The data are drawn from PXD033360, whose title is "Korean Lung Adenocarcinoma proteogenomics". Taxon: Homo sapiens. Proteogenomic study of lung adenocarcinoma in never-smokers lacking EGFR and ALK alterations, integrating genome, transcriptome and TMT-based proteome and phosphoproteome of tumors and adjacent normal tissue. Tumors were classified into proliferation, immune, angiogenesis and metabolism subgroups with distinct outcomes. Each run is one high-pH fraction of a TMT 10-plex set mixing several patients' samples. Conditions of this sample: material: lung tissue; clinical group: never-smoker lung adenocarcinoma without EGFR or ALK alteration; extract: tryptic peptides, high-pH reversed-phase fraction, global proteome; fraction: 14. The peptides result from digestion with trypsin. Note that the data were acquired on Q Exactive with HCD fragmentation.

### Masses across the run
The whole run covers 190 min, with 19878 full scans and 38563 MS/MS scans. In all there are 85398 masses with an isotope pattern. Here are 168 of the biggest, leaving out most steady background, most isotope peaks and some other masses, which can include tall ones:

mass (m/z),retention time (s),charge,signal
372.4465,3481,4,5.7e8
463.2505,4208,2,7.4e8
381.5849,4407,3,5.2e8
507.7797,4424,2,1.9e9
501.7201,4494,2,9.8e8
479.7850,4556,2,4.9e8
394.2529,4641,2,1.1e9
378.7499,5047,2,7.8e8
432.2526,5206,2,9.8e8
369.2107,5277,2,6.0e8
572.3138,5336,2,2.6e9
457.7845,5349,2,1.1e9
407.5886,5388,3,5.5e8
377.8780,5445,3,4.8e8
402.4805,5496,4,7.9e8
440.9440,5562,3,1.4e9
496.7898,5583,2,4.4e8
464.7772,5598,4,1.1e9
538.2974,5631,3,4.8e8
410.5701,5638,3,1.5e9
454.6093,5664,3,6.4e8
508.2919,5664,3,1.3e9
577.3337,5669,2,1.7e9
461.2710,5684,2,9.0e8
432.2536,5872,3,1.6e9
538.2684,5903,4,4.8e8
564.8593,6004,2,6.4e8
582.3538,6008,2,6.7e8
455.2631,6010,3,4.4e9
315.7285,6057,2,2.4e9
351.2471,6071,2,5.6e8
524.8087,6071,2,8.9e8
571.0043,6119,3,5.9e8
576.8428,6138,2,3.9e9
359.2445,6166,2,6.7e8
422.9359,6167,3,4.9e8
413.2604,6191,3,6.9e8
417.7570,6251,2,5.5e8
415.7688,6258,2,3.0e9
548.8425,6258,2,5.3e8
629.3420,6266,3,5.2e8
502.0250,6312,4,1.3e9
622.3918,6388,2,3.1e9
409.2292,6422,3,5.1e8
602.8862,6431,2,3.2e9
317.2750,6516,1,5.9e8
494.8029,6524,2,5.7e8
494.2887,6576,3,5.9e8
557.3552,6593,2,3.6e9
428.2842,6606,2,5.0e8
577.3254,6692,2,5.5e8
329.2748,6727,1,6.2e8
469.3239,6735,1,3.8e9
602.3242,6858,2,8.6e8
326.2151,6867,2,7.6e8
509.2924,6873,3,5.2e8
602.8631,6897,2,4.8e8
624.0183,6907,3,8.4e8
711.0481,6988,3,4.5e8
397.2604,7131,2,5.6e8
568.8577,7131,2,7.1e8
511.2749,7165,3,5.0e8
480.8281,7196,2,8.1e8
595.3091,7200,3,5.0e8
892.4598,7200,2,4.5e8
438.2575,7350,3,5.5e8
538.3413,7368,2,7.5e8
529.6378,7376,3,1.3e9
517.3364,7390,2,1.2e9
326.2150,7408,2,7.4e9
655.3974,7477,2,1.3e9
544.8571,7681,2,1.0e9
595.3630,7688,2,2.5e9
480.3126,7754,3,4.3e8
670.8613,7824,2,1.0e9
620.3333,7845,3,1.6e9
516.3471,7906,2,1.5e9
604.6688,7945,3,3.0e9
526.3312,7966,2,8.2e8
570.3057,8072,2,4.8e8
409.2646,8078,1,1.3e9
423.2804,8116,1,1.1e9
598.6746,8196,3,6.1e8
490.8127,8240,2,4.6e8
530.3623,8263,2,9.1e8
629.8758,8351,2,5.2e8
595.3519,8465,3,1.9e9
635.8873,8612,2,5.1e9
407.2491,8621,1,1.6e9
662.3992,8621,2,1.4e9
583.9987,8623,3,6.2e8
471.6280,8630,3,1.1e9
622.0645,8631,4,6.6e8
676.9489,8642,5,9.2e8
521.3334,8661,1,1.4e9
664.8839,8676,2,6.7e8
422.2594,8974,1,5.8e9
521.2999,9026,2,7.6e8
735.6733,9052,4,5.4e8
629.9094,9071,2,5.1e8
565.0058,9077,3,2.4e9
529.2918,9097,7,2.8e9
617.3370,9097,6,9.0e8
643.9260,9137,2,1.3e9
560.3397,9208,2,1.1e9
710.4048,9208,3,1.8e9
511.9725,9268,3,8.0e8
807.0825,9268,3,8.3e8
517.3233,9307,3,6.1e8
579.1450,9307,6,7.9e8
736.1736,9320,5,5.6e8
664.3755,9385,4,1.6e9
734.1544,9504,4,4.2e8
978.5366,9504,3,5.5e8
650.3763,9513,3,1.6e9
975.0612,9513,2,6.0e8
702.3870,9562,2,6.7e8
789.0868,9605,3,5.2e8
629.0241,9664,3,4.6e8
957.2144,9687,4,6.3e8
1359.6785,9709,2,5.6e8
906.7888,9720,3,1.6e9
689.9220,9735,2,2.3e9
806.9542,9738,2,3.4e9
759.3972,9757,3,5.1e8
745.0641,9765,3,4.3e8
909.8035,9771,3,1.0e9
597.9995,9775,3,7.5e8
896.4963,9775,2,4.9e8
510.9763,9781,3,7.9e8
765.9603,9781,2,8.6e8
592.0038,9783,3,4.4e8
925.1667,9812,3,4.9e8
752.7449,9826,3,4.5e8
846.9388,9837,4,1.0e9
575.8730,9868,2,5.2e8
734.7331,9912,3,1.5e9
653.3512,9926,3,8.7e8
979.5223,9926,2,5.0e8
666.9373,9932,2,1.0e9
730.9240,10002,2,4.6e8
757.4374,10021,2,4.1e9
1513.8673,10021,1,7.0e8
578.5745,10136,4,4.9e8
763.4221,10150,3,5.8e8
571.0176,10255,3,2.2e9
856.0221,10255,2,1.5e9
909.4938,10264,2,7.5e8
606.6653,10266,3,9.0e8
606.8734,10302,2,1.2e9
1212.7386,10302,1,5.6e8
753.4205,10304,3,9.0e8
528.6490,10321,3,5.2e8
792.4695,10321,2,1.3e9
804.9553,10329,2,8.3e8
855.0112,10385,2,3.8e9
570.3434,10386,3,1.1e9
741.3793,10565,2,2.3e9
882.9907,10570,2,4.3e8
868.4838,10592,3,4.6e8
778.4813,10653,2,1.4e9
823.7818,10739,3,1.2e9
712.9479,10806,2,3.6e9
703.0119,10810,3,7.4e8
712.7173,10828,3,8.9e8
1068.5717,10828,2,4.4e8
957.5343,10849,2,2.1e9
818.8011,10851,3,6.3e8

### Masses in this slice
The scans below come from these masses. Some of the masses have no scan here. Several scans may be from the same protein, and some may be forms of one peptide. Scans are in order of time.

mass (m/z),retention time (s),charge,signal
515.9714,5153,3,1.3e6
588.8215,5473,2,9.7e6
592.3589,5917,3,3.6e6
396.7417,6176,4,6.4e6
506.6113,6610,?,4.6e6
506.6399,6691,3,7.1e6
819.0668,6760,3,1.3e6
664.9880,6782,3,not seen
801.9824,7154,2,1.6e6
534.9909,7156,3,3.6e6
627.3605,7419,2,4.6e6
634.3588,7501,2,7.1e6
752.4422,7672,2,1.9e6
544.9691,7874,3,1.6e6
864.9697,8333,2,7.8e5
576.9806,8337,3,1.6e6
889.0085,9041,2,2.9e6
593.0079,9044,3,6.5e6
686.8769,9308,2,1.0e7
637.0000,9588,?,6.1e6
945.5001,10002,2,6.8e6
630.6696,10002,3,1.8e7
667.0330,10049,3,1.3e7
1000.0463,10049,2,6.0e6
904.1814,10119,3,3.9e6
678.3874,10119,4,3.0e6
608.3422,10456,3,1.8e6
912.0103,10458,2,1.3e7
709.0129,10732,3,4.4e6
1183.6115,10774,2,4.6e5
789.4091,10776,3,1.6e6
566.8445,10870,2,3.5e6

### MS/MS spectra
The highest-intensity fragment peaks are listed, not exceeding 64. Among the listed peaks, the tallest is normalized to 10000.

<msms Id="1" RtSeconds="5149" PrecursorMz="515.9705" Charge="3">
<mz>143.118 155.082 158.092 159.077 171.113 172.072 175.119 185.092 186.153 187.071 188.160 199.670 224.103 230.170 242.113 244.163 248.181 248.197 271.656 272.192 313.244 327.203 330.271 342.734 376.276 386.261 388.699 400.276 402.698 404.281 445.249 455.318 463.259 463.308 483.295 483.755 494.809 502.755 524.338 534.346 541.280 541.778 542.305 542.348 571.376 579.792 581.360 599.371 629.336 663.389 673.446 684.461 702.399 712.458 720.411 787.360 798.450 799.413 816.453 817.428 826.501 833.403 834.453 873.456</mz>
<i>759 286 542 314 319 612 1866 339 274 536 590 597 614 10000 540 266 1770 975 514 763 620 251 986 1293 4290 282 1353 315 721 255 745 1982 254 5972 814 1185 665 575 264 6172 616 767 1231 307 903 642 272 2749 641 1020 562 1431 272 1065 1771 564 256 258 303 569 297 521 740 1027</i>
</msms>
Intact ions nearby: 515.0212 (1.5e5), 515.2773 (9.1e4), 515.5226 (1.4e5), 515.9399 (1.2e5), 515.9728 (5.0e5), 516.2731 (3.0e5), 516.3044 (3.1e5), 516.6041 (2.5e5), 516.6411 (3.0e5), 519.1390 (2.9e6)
Match: K[TMT6plex]PSGLNGEASK[TMT6plex]
Confidence: 0.98
Other candidates: nothing close
Fragment assignments:
* 376.276 = y1
* 463.308 = y2
* 534.346 = y3
* 663.389 = y4
* 720.411 = y5
* 834.453 = y6
* 455.318 = b2
* 542.348 = b3
* 599.371 = b4
* 712.458 = b5
* 826.501 = b6
* 542.305 = b9 2+
* 702.399 = y5-H2O
* 817.428 = y6-NH3
* 524.338 = b3-H2O
* 581.360 = b4-H2O
* 330.271 = a1
* 571.376 = a4
* 684.461 = a5
* 143.118 = GL-CO internal
* 159.077 = AS internal
* 171.113 = GL internal
* 172.072 = NG internal
* 185.092 = PS internal
* 187.071 = GE internal
* 224.103 = PSG-H2O internal
* 242.113 = PSG internal
* 230.170 = whole tag

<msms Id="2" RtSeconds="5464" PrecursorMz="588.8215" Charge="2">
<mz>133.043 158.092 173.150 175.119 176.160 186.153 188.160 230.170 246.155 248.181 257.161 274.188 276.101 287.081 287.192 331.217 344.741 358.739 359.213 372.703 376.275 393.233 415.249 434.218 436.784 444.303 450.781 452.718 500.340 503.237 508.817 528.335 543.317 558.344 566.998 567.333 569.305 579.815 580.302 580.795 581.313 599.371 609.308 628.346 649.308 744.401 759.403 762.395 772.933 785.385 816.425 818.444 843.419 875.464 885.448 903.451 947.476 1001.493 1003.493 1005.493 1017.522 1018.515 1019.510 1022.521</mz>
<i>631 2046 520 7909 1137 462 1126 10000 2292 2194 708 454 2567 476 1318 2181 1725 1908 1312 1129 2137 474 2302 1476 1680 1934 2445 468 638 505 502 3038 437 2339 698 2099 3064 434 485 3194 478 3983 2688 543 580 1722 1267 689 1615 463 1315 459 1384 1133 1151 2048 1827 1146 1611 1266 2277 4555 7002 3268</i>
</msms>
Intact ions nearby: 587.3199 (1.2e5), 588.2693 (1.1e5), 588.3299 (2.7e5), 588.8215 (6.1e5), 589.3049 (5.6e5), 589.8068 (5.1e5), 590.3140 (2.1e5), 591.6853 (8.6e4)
Match: [TMT6plex]-GQLAC[Carbamidomethyl]GSVR
Confidence: 0.99
Other candidates: nothing close
Fragment assignments:
* 175.119 = y1
* 274.188 = y2
* 649.308 = y6
* 762.395 = y7
* 287.192 = b1
* 415.249 = b2
* 528.335 = b3
* 599.371 = b4
* 759.403 = b5
* 816.425 = b6
* 903.451 = b7
* 158.092 = y1-NH3
* 257.161 = y2-NH3
* 885.448 = b7-H2O
* 500.340 = a3
* 875.464 = a7
* 579.815 = precursor-H2O 2+
* 580.302 = precursor-NH3 2+
* 133.043 = Imm-C(cam)
* 230.170 = whole tag

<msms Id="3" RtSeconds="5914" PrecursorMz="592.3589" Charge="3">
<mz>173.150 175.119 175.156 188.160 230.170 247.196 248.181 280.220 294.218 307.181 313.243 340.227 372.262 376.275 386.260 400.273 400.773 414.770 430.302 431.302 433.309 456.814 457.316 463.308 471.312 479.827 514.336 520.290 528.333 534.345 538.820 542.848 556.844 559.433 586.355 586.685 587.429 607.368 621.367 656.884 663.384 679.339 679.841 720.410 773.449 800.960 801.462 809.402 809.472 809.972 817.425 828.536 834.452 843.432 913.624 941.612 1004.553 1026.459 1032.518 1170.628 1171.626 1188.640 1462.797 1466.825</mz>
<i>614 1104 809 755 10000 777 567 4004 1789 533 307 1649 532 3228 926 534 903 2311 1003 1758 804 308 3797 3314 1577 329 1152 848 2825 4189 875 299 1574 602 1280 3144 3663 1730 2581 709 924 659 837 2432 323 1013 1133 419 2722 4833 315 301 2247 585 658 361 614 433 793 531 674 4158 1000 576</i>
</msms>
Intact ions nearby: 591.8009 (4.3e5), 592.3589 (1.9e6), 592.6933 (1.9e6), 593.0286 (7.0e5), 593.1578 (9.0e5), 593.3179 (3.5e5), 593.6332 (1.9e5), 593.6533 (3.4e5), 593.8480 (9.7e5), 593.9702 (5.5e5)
Compared with scan 1, the neutral mass is about 229.17 Da heavier. Shared peaks include scan 1's y1, y2, y3, y4, y5 and y6. Moved by the same mass, divided by the ion's charge: that scan's b4 to 828.536, b5 to 941.612, b9 2+ to 656.884.
Match: [TMT6plex]-K[TMT6plex]PSGLNGEASK[TMT6plex]
Confidence: 0.99
Other candidates: nothing close
Fragment assignments:
* 376.275 = y1
* 463.308 = y2
* 534.345 = y3
* 663.384 = y4
* 720.410 = y5
* 834.452 = y6
* 1004.553 = y8
* 1188.640 = y10
* 587.429 = b1
* 294.218 = b1 2+
* 386.260 = b3 2+
* 828.536 = b4
* 414.770 = b4 2+
* 941.612 = b5
* 471.312 = b5 2+
* 528.333 = b6 2+
* 556.844 = b7 2+
* 621.367 = b8 2+
* 656.884 = b9 2+
* 817.425 = y6-NH3
* 1170.628 = y10-H2O
* 1171.626 = y10-NH3
* 559.433 = a1
* 913.624 = a5
* 586.355 = precursor-H2O 3+
* 586.685 = precursor-NH3 3+
* 230.170 = whole tag

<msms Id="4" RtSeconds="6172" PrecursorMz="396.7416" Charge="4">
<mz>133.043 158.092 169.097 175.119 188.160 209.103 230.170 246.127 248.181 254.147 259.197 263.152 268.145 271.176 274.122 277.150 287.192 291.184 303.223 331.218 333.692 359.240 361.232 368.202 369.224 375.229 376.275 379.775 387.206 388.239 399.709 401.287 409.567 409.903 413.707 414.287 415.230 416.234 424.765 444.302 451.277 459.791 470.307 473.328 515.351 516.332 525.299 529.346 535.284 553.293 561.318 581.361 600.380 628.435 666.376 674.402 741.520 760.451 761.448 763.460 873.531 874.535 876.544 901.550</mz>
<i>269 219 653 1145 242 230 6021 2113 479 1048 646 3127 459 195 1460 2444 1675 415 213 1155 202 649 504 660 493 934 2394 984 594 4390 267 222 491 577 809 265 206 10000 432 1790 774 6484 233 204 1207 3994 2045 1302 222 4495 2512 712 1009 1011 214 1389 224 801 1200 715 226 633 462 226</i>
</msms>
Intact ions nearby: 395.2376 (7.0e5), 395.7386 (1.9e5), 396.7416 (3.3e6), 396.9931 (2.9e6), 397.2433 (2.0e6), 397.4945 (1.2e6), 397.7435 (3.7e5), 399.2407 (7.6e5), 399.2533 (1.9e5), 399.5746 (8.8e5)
Match: [TMT6plex]-GEHIC[Carbamidomethyl]LIRK[TMT6plex]
Confidence: 0.99
Other candidates: nothing close
Fragment assignments:
* 376.275 = y1
* 379.775 = y4 2+
* 459.791 = y5 2+
* 516.332 = y6 2+
* 287.192 = b1
* 416.234 = b2
* 553.293 = b3
* 277.150 = b3 2+
* 666.376 = b4
* 333.692 = b4 2+
* 413.707 = b5 2+
* 515.351 = y2-NH3
* 628.435 = y3-NH3
* 741.520 = y4-NH3
* 901.550 = y5-NH3
* 451.277 = y5-NH3 2+
* 535.284 = b3-H2O
* 268.145 = b3-H2O 2+
* 259.197 = a1
* 388.239 = a2
* 525.299 = a3
* 246.127 = IC[Carbamidomethyl]-CO internal
* 274.122 = IC[Carbamidomethyl] internal
* 387.206 = IC[Carbamidomethyl]L internal
* 133.043 = Imm-C(cam)
* 230.170 = whole tag

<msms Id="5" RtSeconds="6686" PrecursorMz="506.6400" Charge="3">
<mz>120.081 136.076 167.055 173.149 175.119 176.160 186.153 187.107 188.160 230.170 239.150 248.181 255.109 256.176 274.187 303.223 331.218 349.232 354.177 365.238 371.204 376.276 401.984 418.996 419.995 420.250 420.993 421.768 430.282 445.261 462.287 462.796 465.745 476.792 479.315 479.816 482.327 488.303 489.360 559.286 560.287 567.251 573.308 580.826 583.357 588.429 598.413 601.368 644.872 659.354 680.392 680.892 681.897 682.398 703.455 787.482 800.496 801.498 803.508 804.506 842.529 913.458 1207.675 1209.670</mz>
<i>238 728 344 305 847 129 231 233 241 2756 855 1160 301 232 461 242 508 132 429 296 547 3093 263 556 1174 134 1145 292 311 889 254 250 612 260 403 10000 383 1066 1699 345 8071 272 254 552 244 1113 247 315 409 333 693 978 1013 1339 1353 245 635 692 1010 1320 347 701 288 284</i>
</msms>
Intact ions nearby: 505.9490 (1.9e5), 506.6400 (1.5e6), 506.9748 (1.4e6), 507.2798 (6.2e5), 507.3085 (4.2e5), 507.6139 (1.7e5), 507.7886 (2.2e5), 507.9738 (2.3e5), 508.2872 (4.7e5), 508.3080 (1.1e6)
Match: [TMT6plex]-TNDVRDVIK[TMT6plex]
Confidence: 0.99
Other candidates: nothing close
Fragment assignments:
* 376.276 = y1
* 489.360 = y2
* 588.429 = y3
* 703.455 = y4
* 430.282 = y5 2+
* 479.816 = y6 2+
* 331.218 = b1
* 445.261 = b2
* 560.287 = b3
* 659.354 = b4
* 465.745 = b6 2+
* 842.529 = y5-NH3
* 421.768 = y5-NH3 2+
* 913.458 = b6-NH3
* 303.223 = a1
* 256.176 = VR internal
* 371.204 = DVR internal
* 230.170 = whole tag

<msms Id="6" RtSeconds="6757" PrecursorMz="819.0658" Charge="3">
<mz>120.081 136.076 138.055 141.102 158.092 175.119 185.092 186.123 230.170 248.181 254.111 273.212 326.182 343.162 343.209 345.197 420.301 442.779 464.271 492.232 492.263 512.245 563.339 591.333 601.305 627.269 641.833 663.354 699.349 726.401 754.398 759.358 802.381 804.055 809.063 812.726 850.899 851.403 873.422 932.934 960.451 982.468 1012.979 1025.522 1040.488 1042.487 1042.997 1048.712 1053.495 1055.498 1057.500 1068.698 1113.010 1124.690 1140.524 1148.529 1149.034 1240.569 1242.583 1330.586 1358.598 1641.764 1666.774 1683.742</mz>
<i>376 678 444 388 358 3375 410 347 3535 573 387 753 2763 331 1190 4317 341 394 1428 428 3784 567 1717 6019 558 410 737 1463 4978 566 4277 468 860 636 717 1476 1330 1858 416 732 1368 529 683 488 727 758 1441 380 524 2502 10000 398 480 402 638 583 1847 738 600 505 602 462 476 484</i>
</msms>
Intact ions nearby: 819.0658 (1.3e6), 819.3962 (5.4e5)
Match: [TMT6plex]-DFVYPSSTRDPSASNGGGSPAR selected as M+1
Confidence: 0.99
Other candidates: nothing close
Fragment assignments:
* 175.119 = y1
* 343.209 = y3
* 601.305 = y7
* 802.381 = y9
* 873.422 = y10
* 960.451 = y11
* 1057.500 = y12
* 850.899 = y18 2+
* 1055.498 = y21 2+
* 345.197 = b1
* 492.263 = b2
* 591.333 = b3
* 754.398 = b4
* 1025.522 = b7
* 641.833 = b9 2+
* 699.349 = b10 2+
* 1012.979 = b18 2+
* 158.092 = y1-NH3
* 326.182 = y3-NH3
* 464.271 = a2
* 563.339 = a3
* 726.401 = a4
* 812.726 = precursor-H2O 3+
* 185.092 = PS internal
* 343.162 = PSAS internal
* 120.081 = Imm-F
* 136.076 = Imm-Y
* 230.170 = whole tag
* 851.403 = y18 2+ iso1

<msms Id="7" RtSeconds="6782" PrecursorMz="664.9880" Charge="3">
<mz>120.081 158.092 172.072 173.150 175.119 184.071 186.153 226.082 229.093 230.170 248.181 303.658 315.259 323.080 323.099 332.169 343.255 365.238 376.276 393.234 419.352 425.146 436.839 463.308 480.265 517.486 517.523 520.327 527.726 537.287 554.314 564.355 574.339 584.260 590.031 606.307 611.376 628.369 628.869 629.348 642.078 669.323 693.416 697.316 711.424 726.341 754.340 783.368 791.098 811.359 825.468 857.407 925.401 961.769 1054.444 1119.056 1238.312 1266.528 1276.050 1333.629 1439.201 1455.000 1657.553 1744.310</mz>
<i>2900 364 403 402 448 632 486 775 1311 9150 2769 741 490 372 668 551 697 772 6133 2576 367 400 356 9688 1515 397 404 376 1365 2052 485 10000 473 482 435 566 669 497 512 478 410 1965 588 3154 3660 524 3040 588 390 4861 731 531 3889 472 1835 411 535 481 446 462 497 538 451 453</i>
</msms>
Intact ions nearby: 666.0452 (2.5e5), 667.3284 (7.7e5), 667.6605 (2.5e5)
Match: [TMT6plex]-YSGC[Carbamidomethyl]GGNENNFTSK[TMT6plex]
Confidence: 0.99
Other candidates: nothing close
Fragment assignments:
* 376.276 = y1
* 463.308 = y2
* 564.355 = y3
* 711.424 = y4
* 825.468 = y5
* 393.234 = b1
* 480.265 = b2
* 537.287 = b3
* 697.316 = b4
* 754.340 = b5
* 811.359 = b6
* 925.401 = b7
* 1054.444 = b8
* 693.416 = y4-H2O
* 365.238 = a1
* 669.323 = a4
* 726.341 = a5
* 783.368 = a6
* 172.072 = GN internal
* 229.093 = NN internal
* 120.081 = Imm-F
* 230.170 = whole tag

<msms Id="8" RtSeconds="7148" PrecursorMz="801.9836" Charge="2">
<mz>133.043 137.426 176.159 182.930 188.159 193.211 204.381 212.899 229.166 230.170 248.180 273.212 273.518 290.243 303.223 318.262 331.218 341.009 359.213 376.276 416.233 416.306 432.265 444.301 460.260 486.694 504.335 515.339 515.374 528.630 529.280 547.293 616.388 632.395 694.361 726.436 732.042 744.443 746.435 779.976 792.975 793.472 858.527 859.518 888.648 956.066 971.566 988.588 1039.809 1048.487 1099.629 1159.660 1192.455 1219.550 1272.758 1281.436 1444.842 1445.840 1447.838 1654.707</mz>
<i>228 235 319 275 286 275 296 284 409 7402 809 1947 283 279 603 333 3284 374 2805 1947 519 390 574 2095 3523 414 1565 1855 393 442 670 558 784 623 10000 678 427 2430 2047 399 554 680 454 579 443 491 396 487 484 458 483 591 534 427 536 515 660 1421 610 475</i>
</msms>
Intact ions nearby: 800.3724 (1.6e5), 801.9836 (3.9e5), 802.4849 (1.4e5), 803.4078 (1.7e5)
Match: [TMT6plex]-TLATQLNQQK[TMT6plex]
Confidence: 0.99
Other candidates: nothing close
Fragment assignments:
* 376.276 = y1
* 504.335 = y2
* 632.395 = y3
* 746.435 = y4
* 859.518 = y5
* 1159.660 = y8
* 1272.758 = y9
* 331.218 = b1
* 444.301 = b2
* 515.339 = b3
* 616.388 = b4
* 744.443 = b5
* 971.566 = b7
* 1099.629 = b8
* 726.436 = b5-H2O
* 303.223 = a1
* 416.306 = a2
* 792.975 = precursor-H2O 2+
* 793.472 = precursor-NH3 2+
* 230.170 = whole tag

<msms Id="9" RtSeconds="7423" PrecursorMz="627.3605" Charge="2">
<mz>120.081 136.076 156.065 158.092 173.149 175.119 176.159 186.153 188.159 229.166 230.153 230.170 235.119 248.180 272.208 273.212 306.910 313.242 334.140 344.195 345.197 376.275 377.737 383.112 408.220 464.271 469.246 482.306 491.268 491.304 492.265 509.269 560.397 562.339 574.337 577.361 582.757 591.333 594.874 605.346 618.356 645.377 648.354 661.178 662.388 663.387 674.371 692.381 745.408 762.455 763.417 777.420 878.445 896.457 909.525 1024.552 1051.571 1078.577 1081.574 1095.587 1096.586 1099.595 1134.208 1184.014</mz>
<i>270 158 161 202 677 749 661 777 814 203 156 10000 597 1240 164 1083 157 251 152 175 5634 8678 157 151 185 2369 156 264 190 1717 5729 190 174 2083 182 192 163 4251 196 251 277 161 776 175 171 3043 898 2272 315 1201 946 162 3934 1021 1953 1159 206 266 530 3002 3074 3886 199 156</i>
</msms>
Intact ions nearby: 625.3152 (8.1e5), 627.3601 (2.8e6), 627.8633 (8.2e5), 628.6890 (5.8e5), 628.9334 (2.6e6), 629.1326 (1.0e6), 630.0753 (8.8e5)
Match: [TMT6plex]-DFVTADK[TMT6plex]
Confidence: 0.99
Other candidates: nothing close
Fragment assignments:
* 376.275 = y1
* 491.304 = y2
* 562.339 = y3
* 663.387 = y4
* 762.455 = y5
* 909.525 = y6
* 345.197 = b1
* 492.265 = b2
* 591.333 = b3
* 692.381 = b4
* 763.417 = b5
* 878.445 = b6
* 645.377 = y4-H2O
* 674.371 = b4-H2O
* 745.408 = b5-H2O
* 464.271 = a2
* 618.356 = precursor-H2O 2+
* 120.081 = Imm-F
* 230.170 = whole tag

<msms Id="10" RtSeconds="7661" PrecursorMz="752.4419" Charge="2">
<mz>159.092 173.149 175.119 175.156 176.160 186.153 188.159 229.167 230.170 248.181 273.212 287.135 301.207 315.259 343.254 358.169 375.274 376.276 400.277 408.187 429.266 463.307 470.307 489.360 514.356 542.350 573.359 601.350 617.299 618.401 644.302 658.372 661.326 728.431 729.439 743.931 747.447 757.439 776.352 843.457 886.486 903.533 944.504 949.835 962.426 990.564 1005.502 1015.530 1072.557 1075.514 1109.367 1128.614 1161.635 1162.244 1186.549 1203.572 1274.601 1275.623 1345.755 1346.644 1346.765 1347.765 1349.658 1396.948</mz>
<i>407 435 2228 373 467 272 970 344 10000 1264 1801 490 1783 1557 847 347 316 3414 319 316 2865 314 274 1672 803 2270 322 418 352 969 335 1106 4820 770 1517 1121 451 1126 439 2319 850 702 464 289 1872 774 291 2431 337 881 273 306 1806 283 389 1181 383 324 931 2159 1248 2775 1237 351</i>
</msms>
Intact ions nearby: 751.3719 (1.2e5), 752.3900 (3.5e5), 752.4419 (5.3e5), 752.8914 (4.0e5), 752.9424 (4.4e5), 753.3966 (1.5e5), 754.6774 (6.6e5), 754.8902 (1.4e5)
Match: [TMT6plex]-IGNSGVEEIK[TMT6plex]
Confidence: 0.99
Other candidates: nothing close
Fragment assignments:
* 376.276 = y1
* 489.360 = y2
* 618.401 = y3
* 747.447 = y4
* 903.533 = y6
* 990.564 = y7
* 1161.635 = y9
* 343.254 = b1
* 400.277 = b2
* 601.350 = b4
* 658.372 = b5
* 757.439 = b6
* 886.486 = b7
* 1015.530 = b8
* 1128.614 = b9
* 729.439 = y4-H2O
* 315.259 = a1
* 573.359 = a4
* 743.931 = precursor-NH3 2+
* 358.169 = NSGV internal
* 230.170 = whole tag

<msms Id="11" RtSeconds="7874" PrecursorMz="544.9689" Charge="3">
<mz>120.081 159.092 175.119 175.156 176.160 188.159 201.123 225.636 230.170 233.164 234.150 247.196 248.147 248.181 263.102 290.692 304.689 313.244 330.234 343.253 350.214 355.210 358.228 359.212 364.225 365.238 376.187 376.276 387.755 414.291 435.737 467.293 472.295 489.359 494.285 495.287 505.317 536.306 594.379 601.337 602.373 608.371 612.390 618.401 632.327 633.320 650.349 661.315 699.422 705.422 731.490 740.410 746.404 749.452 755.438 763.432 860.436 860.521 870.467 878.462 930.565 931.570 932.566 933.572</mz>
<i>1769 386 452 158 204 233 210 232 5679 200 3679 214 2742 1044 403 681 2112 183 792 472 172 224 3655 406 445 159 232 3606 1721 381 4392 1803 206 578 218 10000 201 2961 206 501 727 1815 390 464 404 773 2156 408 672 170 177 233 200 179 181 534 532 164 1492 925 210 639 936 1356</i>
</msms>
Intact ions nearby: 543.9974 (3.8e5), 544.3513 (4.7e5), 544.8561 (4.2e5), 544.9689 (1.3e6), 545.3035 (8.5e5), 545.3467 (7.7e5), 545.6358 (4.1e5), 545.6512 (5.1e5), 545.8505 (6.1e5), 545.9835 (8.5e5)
Match: [TMT6plex]-QHLFDLNC[Carbamidomethyl]K[TMT6plex]
Confidence: 0.99
Other candidates: nothing close
Fragment assignments:
* 376.276 = y1
* 536.306 = y2
* 650.349 = y3
* 763.432 = y4
* 878.462 = y5
* 358.228 = b1
* 495.287 = b2
* 248.147 = b2 2+
* 608.371 = b3
* 304.689 = b3 2+
* 755.438 = b4
* 870.467 = b5
* 435.737 = b5 2+
* 633.320 = y3-NH3
* 746.404 = y4-NH3
* 330.234 = a1
* 467.293 = a2
* 263.102 = FD internal
* 376.187 = LFD internal
* 120.081 = Imm-F
* 230.170 = whole tag

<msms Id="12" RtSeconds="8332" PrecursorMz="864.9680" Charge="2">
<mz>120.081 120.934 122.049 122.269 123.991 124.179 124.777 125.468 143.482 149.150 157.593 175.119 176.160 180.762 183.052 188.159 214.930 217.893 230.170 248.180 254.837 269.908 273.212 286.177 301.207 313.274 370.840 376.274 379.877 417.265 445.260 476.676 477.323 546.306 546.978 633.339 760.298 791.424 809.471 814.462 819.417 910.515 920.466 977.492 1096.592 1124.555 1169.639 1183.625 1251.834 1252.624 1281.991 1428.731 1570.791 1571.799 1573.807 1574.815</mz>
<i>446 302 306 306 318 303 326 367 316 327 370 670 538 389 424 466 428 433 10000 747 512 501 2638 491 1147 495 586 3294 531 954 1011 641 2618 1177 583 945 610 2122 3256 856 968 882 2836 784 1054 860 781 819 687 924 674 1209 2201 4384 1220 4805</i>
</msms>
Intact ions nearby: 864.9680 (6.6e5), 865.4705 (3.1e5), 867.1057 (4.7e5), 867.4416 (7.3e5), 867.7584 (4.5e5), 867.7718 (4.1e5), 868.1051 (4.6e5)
Match: [TMT6plex]-AGSTSWTGFQTK[TMT6plex]
Confidence: 0.99
Other candidates: nothing close
Fragment assignments:
* 376.274 = y1
* 477.323 = y2
* 809.471 = y5
* 910.515 = y6
* 1096.592 = y7
* 1183.625 = y8
* 1428.731 = y11
* 301.207 = b1
* 445.260 = b3
* 546.306 = b4
* 633.339 = b5
* 819.417 = b6
* 920.466 = b7
* 977.492 = b8
* 1124.555 = b9
* 1252.624 = b10
* 273.212 = a1
* 417.265 = a3
* 791.424 = a6
* 120.081 = Imm-F
* 230.170 = whole tag

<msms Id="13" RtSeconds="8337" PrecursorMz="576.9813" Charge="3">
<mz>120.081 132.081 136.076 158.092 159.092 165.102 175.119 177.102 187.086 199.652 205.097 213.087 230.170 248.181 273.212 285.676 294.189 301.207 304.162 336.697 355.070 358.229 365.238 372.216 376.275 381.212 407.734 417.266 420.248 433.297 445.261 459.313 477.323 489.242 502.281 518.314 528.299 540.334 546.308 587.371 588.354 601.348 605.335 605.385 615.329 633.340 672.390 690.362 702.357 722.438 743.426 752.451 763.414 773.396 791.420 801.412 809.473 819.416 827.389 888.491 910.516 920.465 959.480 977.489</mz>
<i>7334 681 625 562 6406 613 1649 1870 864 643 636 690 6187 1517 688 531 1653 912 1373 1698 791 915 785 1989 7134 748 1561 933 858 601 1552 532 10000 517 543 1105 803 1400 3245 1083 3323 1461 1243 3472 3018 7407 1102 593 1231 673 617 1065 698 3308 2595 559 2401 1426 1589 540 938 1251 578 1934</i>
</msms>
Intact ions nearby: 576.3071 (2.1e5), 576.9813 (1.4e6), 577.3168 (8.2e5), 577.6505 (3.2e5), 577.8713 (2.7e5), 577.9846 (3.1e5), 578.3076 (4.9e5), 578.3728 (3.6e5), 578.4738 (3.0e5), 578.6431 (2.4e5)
The same neutral mass as scan 12, in a different charge state and at about the same time. Shared peaks include that scan's b5, b6, b7, b8, y1, y2, y5 and y6.
Match: [TMT6plex]-AGSTSWTGFQTK[TMT6plex]
Confidence: 0.99
Other candidates: nothing close
Fragment assignments:
* 376.275 = y1
* 477.323 = y2
* 605.385 = y3
* 752.451 = y4
* 809.473 = y5
* 910.516 = y6
* 301.207 = b1
* 358.229 = b2
* 445.261 = b3
* 546.308 = b4
* 633.340 = b5
* 819.416 = b6
* 920.465 = b7
* 977.489 = b8
* 459.313 = y2-H2O
* 587.371 = y3-H2O
* 588.354 = y3-NH3
* 294.189 = y3-H2O 2+
* 528.299 = b4-H2O
* 615.329 = b5-H2O
* 801.412 = b6-H2O
* 959.480 = b8-H2O
* 273.212 = a1
* 417.266 = a3
* 518.314 = a4
* 791.420 = a6
* 177.102 = GF-CO internal
* 205.097 = GF internal
* 120.081 = Imm-F
* 159.092 = Imm-W
* 230.170 = whole tag

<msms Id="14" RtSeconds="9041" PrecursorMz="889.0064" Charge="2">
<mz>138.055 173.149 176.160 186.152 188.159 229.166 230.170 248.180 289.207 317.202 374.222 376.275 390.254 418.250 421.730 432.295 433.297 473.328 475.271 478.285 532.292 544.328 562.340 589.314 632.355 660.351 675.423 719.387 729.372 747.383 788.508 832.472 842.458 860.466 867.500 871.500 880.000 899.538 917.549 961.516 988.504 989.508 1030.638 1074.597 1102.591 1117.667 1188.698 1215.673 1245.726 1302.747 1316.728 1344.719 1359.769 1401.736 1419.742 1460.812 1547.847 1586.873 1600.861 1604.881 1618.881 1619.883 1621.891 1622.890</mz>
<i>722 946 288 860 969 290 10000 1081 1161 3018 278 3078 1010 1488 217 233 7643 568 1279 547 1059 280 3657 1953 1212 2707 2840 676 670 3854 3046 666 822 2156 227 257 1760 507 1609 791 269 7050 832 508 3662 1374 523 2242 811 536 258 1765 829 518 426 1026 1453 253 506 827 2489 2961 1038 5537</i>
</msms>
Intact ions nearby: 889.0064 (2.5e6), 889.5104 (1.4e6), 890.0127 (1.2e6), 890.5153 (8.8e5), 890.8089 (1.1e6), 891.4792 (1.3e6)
Match: [TMT6plex]-STGGGASLELLEGK[TMT6plex]
Confidence: 0.99
Other candidates: nothing close
Fragment assignments:
* 376.275 = y1
* 433.297 = y2
* 562.340 = y3
* 675.423 = y4
* 788.508 = y5
* 917.549 = y6
* 1030.638 = y7
* 1117.667 = y8
* 1188.698 = y9
* 1245.726 = y10
* 1302.747 = y11
* 1359.769 = y12
* 1460.812 = y13
* 317.202 = b1
* 418.250 = b2
* 475.271 = b3
* 532.292 = b4
* 589.314 = b5
* 660.351 = b6
* 747.383 = b7
* 860.466 = b8
* 989.508 = b9
* 1102.591 = b10
* 1215.673 = b11
* 1344.719 = b12
* 1401.736 = b13
* 544.328 = y3-H2O
* 899.538 = y6-H2O
* 729.372 = b7-H2O
* 842.458 = b8-H2O
* 289.207 = a1
* 390.254 = a2
* 632.355 = a6
* 719.387 = a7
* 832.472 = a8
* 961.516 = a9
* 1074.597 = a10
* 1316.728 = a12
* 880.000 = precursor-H2O 2+
* 230.170 = whole tag

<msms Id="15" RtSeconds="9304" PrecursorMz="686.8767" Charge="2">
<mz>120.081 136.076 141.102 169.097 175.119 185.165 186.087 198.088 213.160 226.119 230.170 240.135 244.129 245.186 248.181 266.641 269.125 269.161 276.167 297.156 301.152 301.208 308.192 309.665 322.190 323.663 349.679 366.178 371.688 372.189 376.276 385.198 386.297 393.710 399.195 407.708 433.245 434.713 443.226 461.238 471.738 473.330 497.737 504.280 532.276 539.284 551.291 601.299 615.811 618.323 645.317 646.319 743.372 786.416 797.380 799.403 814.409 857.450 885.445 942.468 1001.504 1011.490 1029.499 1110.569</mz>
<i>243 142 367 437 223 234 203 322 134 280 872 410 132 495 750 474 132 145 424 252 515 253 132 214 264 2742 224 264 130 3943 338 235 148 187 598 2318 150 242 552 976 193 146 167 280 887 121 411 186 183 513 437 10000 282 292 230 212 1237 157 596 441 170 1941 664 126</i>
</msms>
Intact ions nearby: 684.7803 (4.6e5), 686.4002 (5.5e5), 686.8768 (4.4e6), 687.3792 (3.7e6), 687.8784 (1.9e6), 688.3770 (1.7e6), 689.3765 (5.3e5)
Match: [TMT6plex]-AC[Carbamidomethyl]ANPAAGSVIL
Confidence: 0.99
Other candidates: nothing close
Fragment assignments:
* 245.186 = y2
* 301.208 = b1
* 461.238 = b2
* 532.276 = b3
* 646.319 = b4
* 743.372 = b5
* 814.409 = b6
* 885.445 = b7
* 942.468 = b8
* 1029.499 = b9
* 443.226 = b2-H2O
* 797.380 = b6-NH3
* 1011.490 = b9-H2O
* 433.245 = a2
* 504.280 = a3
* 618.323 = a4
* 786.416 = a6
* 857.450 = a7
* 1001.504 = a9
* 141.102 = PA-CO internal
* 169.097 = PA internal
* 185.165 = VI-CO internal
* 186.087 = AN internal
* 213.160 = VI internal
* 226.119 = GSV-H2O internal
* 240.135 = PAA internal
* 244.129 = GSV internal
* 297.156 = PAAG internal
* 230.170 = whole tag

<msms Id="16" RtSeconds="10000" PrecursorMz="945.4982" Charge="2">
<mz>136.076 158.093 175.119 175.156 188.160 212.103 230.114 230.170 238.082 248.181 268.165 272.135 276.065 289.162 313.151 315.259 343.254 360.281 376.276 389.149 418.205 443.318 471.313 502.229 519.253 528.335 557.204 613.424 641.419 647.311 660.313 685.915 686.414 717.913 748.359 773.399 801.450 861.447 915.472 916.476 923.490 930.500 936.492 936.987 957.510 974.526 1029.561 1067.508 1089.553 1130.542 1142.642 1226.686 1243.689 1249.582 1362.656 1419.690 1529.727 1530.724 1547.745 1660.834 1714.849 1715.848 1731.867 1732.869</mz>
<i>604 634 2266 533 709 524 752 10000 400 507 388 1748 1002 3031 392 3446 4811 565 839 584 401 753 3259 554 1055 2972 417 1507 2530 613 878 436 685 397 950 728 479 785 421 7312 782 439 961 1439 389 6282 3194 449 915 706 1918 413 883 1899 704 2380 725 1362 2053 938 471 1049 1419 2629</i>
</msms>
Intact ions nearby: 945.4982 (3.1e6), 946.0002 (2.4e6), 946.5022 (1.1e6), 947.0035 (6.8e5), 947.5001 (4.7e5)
Match: [TMT6plex]-LQGIC[Carbamidomethyl]DLLTQTENR
Confidence: 0.99
Other candidates: nothing close
Fragment assignments:
* 175.119 = y1
* 289.162 = y2
* 418.205 = y3
* 519.253 = y4
* 647.311 = y5
* 748.359 = y6
* 861.447 = y7
* 974.526 = y8
* 1089.553 = y9
* 1249.582 = y10
* 1362.656 = y11
* 1419.690 = y12
* 1547.745 = y13
* 343.254 = b1
* 471.313 = b2
* 528.335 = b3
* 641.419 = b4
* 801.450 = b5
* 916.476 = b6
* 1029.561 = b7
* 1142.642 = b8
* 1243.689 = b9
* 158.093 = y1-NH3
* 272.135 = y2-NH3
* 502.229 = y4-NH3
* 1529.727 = y13-H2O
* 1530.724 = y13-NH3
* 315.259 = a1
* 443.318 = a2
* 613.424 = a4
* 936.492 = precursor-H2O 2+
* 936.987 = precursor-NH3 2+
* 212.103 = TQ-H2O internal
* 230.114 = TQ internal
* 276.065 = C[Carbamidomethyl]D internal
* 389.149 = IC[Carbamidomethyl]D internal
* 230.170 = whole tag

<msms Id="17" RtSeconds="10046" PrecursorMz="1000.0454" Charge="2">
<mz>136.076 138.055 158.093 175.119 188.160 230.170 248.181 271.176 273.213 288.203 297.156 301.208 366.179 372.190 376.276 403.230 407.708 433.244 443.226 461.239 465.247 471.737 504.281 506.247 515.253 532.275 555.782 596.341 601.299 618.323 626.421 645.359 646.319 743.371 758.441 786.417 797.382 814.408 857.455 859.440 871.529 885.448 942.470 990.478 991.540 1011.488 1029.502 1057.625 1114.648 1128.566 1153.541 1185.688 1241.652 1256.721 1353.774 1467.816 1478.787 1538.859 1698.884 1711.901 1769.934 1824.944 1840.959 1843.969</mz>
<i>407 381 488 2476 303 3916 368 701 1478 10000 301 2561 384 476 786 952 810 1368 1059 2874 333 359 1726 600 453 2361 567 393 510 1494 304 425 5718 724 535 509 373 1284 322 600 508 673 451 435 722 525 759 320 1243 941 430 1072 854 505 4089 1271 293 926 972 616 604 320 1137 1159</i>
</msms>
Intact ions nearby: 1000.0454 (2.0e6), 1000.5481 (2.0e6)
Relative to scan 15, the neutral mass is about 626.34 Da heavier. Shared peaks include scan 15's b2, b3, b4, b5, b6, b7, b8 and b9. Shifted by that mass: scan 15's y2 to 871.529 (y7 here).
Match: [TMT6plex]-AC[Carbamidomethyl]ANPAAGSVILLEN[Deamidated]LR
Confidence: 0.99
Other candidates: nothing close
Fragment assignments:
* 175.119 = y1
* 288.203 = y2
* 403.230 = y3
* 645.359 = y5
* 758.441 = y6
* 871.529 = y7
* 1057.625 = y9
* 1114.648 = y10
* 1185.688 = y11
* 1256.721 = y12
* 1353.774 = y13
* 1538.859 = y15
* 1698.884 = y16
* 301.208 = b1
* 461.239 = b2
* 532.275 = b3
* 646.319 = b4
* 743.371 = b5
* 814.408 = b6
* 885.448 = b7
* 942.470 = b8
* 1029.502 = b9
* 1128.566 = b10
* 1241.652 = b11
* 1467.816 = b13
* 1711.901 = b15
* 158.093 = y1-NH3
* 271.176 = y2-NH3
* 443.226 = b2-H2O
* 797.382 = b6-NH3
* 1011.488 = b9-H2O
* 273.213 = a1
* 433.244 = a2
* 504.281 = a3
* 618.323 = a4
* 786.417 = a6
* 857.455 = a7
* 991.540 = precursor-NH3 2+
* 297.156 = PAAG internal
* 230.170 = whole tag

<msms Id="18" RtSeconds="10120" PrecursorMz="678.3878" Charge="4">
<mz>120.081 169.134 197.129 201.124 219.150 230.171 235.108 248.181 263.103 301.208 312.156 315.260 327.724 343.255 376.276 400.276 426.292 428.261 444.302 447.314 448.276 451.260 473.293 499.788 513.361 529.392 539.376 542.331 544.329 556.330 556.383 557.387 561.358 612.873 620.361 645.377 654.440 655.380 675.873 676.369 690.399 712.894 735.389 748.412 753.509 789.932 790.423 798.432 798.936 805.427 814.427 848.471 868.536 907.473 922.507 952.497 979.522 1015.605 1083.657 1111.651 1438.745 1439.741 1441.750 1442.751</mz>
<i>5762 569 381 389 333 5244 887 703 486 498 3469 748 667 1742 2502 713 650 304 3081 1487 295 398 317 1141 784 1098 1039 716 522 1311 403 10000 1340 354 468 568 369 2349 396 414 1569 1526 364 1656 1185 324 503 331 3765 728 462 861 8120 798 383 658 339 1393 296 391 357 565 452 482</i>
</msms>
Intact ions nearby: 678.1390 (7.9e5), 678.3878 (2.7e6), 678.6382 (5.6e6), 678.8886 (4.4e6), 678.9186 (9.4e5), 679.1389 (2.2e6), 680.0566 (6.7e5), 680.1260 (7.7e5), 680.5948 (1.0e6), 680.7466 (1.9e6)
Match: [TMT6plex]-ITLPVDFVTADK[TMT6plex]FDENAK[TMT6plex]
Confidence: 0.99
Other candidates: nothing close
Fragment assignments:
* 376.276 = y1
* 447.314 = y2
* 561.358 = y3
* 690.399 = y4
* 805.427 = y5
* 952.497 = y6
* 655.380 = y7 2+
* 712.894 = y8 2+
* 748.412 = y9 2+
* 798.936 = y10 2+
* 848.471 = y11 2+
* 979.522 = y13 2+
* 343.255 = b1
* 444.302 = b2
* 557.387 = b3
* 654.440 = b4
* 753.509 = b5
* 868.536 = b6
* 1015.605 = b7
* 544.329 = y3-NH3
* 789.932 = y10-H2O 2+
* 790.423 = y10-NH3 2+
* 426.292 = b2-H2O
* 539.376 = b3-H2O
* 315.260 = a1
* 529.392 = a3
* 169.134 = PV-CO internal
* 197.129 = PV internal
* 201.124 = VT internal
* 235.108 = DF-CO internal
* 263.103 = DF internal
* 312.156 = PVD internal
* 473.293 = DK[TMT6plex] internal
* 620.361 = DK[TMT6plex]F internal
* 645.377 = TADK[TMT6plex] internal
* 735.389 = DK[TMT6plex]FD internal
* 120.081 = Imm-F
* 230.171 = whole tag

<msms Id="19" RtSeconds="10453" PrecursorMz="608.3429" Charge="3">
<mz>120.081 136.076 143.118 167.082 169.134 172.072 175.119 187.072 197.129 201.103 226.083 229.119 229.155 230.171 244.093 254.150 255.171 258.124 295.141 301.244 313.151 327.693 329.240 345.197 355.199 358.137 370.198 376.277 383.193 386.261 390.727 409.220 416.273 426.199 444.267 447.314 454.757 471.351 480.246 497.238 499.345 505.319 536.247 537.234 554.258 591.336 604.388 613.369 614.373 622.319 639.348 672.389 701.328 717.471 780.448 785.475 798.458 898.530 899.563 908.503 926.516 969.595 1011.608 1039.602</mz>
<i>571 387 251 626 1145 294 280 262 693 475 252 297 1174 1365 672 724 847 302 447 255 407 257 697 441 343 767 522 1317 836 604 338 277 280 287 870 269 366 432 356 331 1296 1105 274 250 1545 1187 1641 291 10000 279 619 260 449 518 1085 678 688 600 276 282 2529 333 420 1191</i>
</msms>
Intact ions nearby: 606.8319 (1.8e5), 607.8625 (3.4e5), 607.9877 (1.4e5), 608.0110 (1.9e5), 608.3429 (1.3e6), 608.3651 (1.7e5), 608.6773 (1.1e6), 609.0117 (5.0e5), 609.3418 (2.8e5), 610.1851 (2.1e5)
Match: [TMT6plex]-VGLDPSQLPVGENGIV
Confidence: 0.90
Other candidates: nothing close
Fragment assignments:
* 329.240 = b1
* 386.261 = b2
* 499.345 = b3
* 614.373 = b4
* 798.458 = b6
* 926.516 = b7
* 1039.602 = b8
* 780.448 = b6-H2O
* 908.503 = b7-H2O
* 301.244 = a1
* 471.351 = a3
* 1011.608 = a8
* 254.150 = PVG internal
* 295.141 = PSQ-H2O internal
* 313.151 = PSQ internal
* 358.137 = GENG internal
* 383.193 = GLDP internal
* 497.238 = PVGEN internal
* 554.258 = PVGENG internal
* 230.171 = whole tag

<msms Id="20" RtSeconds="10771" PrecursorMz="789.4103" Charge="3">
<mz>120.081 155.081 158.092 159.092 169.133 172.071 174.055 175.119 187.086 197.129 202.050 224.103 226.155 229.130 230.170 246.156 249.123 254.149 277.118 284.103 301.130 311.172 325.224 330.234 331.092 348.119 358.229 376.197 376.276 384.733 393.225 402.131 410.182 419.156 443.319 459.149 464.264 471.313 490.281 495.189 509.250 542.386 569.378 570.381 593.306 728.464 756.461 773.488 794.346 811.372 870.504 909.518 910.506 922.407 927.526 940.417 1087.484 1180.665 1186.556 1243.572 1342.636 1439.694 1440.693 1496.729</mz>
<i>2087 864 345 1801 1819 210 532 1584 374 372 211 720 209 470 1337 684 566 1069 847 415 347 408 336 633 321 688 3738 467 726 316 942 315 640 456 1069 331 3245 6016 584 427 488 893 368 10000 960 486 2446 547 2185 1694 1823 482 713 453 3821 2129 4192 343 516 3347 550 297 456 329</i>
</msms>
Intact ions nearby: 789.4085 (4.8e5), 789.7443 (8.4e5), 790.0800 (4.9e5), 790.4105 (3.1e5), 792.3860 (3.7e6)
Match: [TMT6plex]-QIVWNGPVGVFEW[Dioxidation]EAFAR
Confidence: 0.90
Other candidates: nothing close
Fragment assignments:
* 175.119 = y1
* 246.156 = y2
* 393.225 = y3
* 464.264 = y4
* 593.306 = y5
* 811.372 = y6
* 940.417 = y7
* 1087.484 = y8
* 1186.556 = y9
* 1243.572 = y10
* 1342.636 = y11
* 1439.694 = y12
* 1496.729 = y13
* 358.229 = b1
* 471.313 = b2
* 570.381 = b3
* 756.461 = b4
* 870.504 = b5
* 927.526 = b6
* 1180.665 = b9
* 158.092 = y1-NH3
* 229.130 = y2-NH3
* 376.197 = y3-NH3
* 794.346 = y6-NH3
* 922.407 = y7-H2O
* 909.518 = b6-H2O
* 910.506 = b6-NH3
* 330.234 = a1
* 443.319 = a2
* 542.386 = a3
* 728.464 = a4
* 155.081 = GP internal
* 169.133 = PV-CO internal
* 172.071 = NG internal
* 197.129 = PV internal
* 249.123 = FE-CO internal
* 254.149 = GPV internal
* 277.118 = FE internal
* 301.130 = WN internal
* 311.172 = GPVG internal
* 348.119 = EW[Dioxidation] internal
* 419.156 = W[Dioxidation]EA internal
* 495.189 = FEW[Dioxidation] internal
* 120.081 = Imm-F
* 159.092 = Imm-W
* 230.170 = whole tag
* 1440.693 = y12 iso1

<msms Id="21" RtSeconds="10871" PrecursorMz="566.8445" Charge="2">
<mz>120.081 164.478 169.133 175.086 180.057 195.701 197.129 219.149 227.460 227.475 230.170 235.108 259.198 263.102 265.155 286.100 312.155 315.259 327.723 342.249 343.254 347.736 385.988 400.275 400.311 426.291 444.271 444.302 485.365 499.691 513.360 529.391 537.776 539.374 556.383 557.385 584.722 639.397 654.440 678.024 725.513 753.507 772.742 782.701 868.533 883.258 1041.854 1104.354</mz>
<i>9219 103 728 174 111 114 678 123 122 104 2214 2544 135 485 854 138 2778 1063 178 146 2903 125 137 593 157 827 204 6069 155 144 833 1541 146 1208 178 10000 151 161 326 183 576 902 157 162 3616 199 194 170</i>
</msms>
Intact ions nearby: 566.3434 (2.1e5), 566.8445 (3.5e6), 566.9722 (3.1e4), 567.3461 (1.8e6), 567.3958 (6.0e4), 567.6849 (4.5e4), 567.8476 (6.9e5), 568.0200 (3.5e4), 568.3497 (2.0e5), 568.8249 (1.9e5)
Compared with scan 18, this peptide measures about 1577.85 Da lighter. Shared peaks include scan 18's b1, b2, b3, b4, b5 and b6.
Match: [TMT6plex]-ITLPVDFV
Confidence: 0.99
Other candidates: nothing close
Fragment assignments:
* 265.155 = y2
* 343.254 = b1
* 444.302 = b2
* 557.385 = b3
* 654.440 = b4
* 753.507 = b5
* 868.533 = b6
* 426.291 = b2-H2O
* 539.374 = b3-H2O
* 315.259 = a1
* 529.391 = a3
* 725.513 = a5
* 169.133 = PV-CO internal
* 197.129 = PV internal
* 235.108 = DF-CO internal
* 263.102 = DF internal
* 312.155 = PVD internal
* 120.081 = Imm-F
* 230.170 = whole tag

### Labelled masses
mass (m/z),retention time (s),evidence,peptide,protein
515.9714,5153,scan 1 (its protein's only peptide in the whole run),K[TMT6plex]PSGLNGEASK[TMT6plex],CD44 (rests on one peptide)
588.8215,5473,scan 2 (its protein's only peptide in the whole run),[TMT6plex]-GQLAC[Carbamidomethyl]GSVR,CARS2 (rests on one peptide)
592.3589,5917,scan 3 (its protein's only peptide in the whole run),[TMT6plex]-K[TMT6plex]PSGLNGEASK[TMT6plex],CD44 (rests on one peptide)
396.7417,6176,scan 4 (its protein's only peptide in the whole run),[TMT6plex]-GEHIC[Carbamidomethyl]LIRK[TMT6plex],SORBS3 (rests on one peptide)
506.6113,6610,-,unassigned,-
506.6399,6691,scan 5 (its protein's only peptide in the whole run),[TMT6plex]-TNDVRDVIK[TMT6plex],WRNIP1 (rests on one peptide)
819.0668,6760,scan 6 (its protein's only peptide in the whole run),[TMT6plex]-DFVYPSSTRDPSASNGGGSPAR selected as M+1,SORBS3 (rests on one peptide)
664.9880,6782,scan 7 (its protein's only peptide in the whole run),[TMT6plex]-YSGC[Carbamidomethyl]GGNENNFTSK[TMT6plex],TFPI (rests on one peptide)
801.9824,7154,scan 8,[TMT6plex]-TLATQLNQQK[TMT6plex],DST
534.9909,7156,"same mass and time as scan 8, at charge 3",[TMT6plex]-TLATQLNQQK[TMT6plex],DST
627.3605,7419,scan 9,[TMT6plex]-DFVTADK[TMT6plex],PGK1
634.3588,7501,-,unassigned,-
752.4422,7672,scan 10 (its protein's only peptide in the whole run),[TMT6plex]-IGNSGVEEIK[TMT6plex],STK38L (rests on one peptide)
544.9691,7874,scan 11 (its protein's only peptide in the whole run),[TMT6plex]-QHLFDLNC[Carbamidomethyl]K[TMT6plex],PHF3 (rests on one peptide)
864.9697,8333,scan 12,[TMT6plex]-AGSTSWTGFQTK[TMT6plex],RBM28
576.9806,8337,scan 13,[TMT6plex]-AGSTSWTGFQTK[TMT6plex],RBM28
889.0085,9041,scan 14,[TMT6plex]-STGGGASLELLEGK[TMT6plex],PGK1 (or a close relative)
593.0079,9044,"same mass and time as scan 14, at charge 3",[TMT6plex]-STGGGASLELLEGK[TMT6plex],PGK1 (or a close relative)
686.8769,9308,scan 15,[TMT6plex]-AC[Carbamidomethyl]ANPAAGSVIL,PGK1
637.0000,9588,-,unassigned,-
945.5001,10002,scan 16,[TMT6plex]-LQGIC[Carbamidomethyl]DLLTQTENR,DST
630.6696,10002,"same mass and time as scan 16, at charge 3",[TMT6plex]-LQGIC[Carbamidomethyl]DLLTQTENR,DST
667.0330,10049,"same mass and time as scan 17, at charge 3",[TMT6plex]-AC[Carbamidomethyl]ANPAAGSVILLEN[Deamidated]LR,PGK1
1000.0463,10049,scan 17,[TMT6plex]-AC[Carbamidomethyl]ANPAAGSVILLEN[Deamidated]LR,PGK1
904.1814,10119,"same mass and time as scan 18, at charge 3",[TMT6plex]-ITLPVDFVTADK[TMT6plex]FDENAK[TMT6plex],PGK1
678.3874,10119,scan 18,[TMT6plex]-ITLPVDFVTADK[TMT6plex]FDENAK[TMT6plex],PGK1
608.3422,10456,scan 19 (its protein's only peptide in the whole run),[TMT6plex]-VGLDPSQLPVGENGIV,APIP (rests on one peptide)
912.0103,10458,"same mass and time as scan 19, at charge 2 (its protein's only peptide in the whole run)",[TMT6plex]-VGLDPSQLPVGENGIV,APIP (rests on one peptide)
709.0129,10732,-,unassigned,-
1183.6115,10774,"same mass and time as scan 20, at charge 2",[TMT6plex]-QIVWNGPVGVFEW[Dioxidation]EAFAR,PGK1
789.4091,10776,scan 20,[TMT6plex]-QIVWNGPVGVFEW[Dioxidation]EAFAR,PGK1
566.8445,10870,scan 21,[TMT6plex]-ITLPVDFV,PGK1

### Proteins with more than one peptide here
- Scans 4 and 6: 2 peptides of Vinexin (SORBS3, O60504). These scans cover residues 355-376 and 478-486 of its 671 residues.
- Scans 8 and 16: 2 peptides of Dystonin (DST, Q03001). These scans cover residues 1326-1335 and 3649-3662 of its 7570 residues.
- Scans 9, 14, 15, 17, 18, 20 and 21: 7 peptides of Phosphoglycerate kinase 1 (PGK1, P00558). These scans cover residues 107-123, 280-297, 333-350 and 393-406 of its 417 residues. 1 of the peptides could also come from a close relative.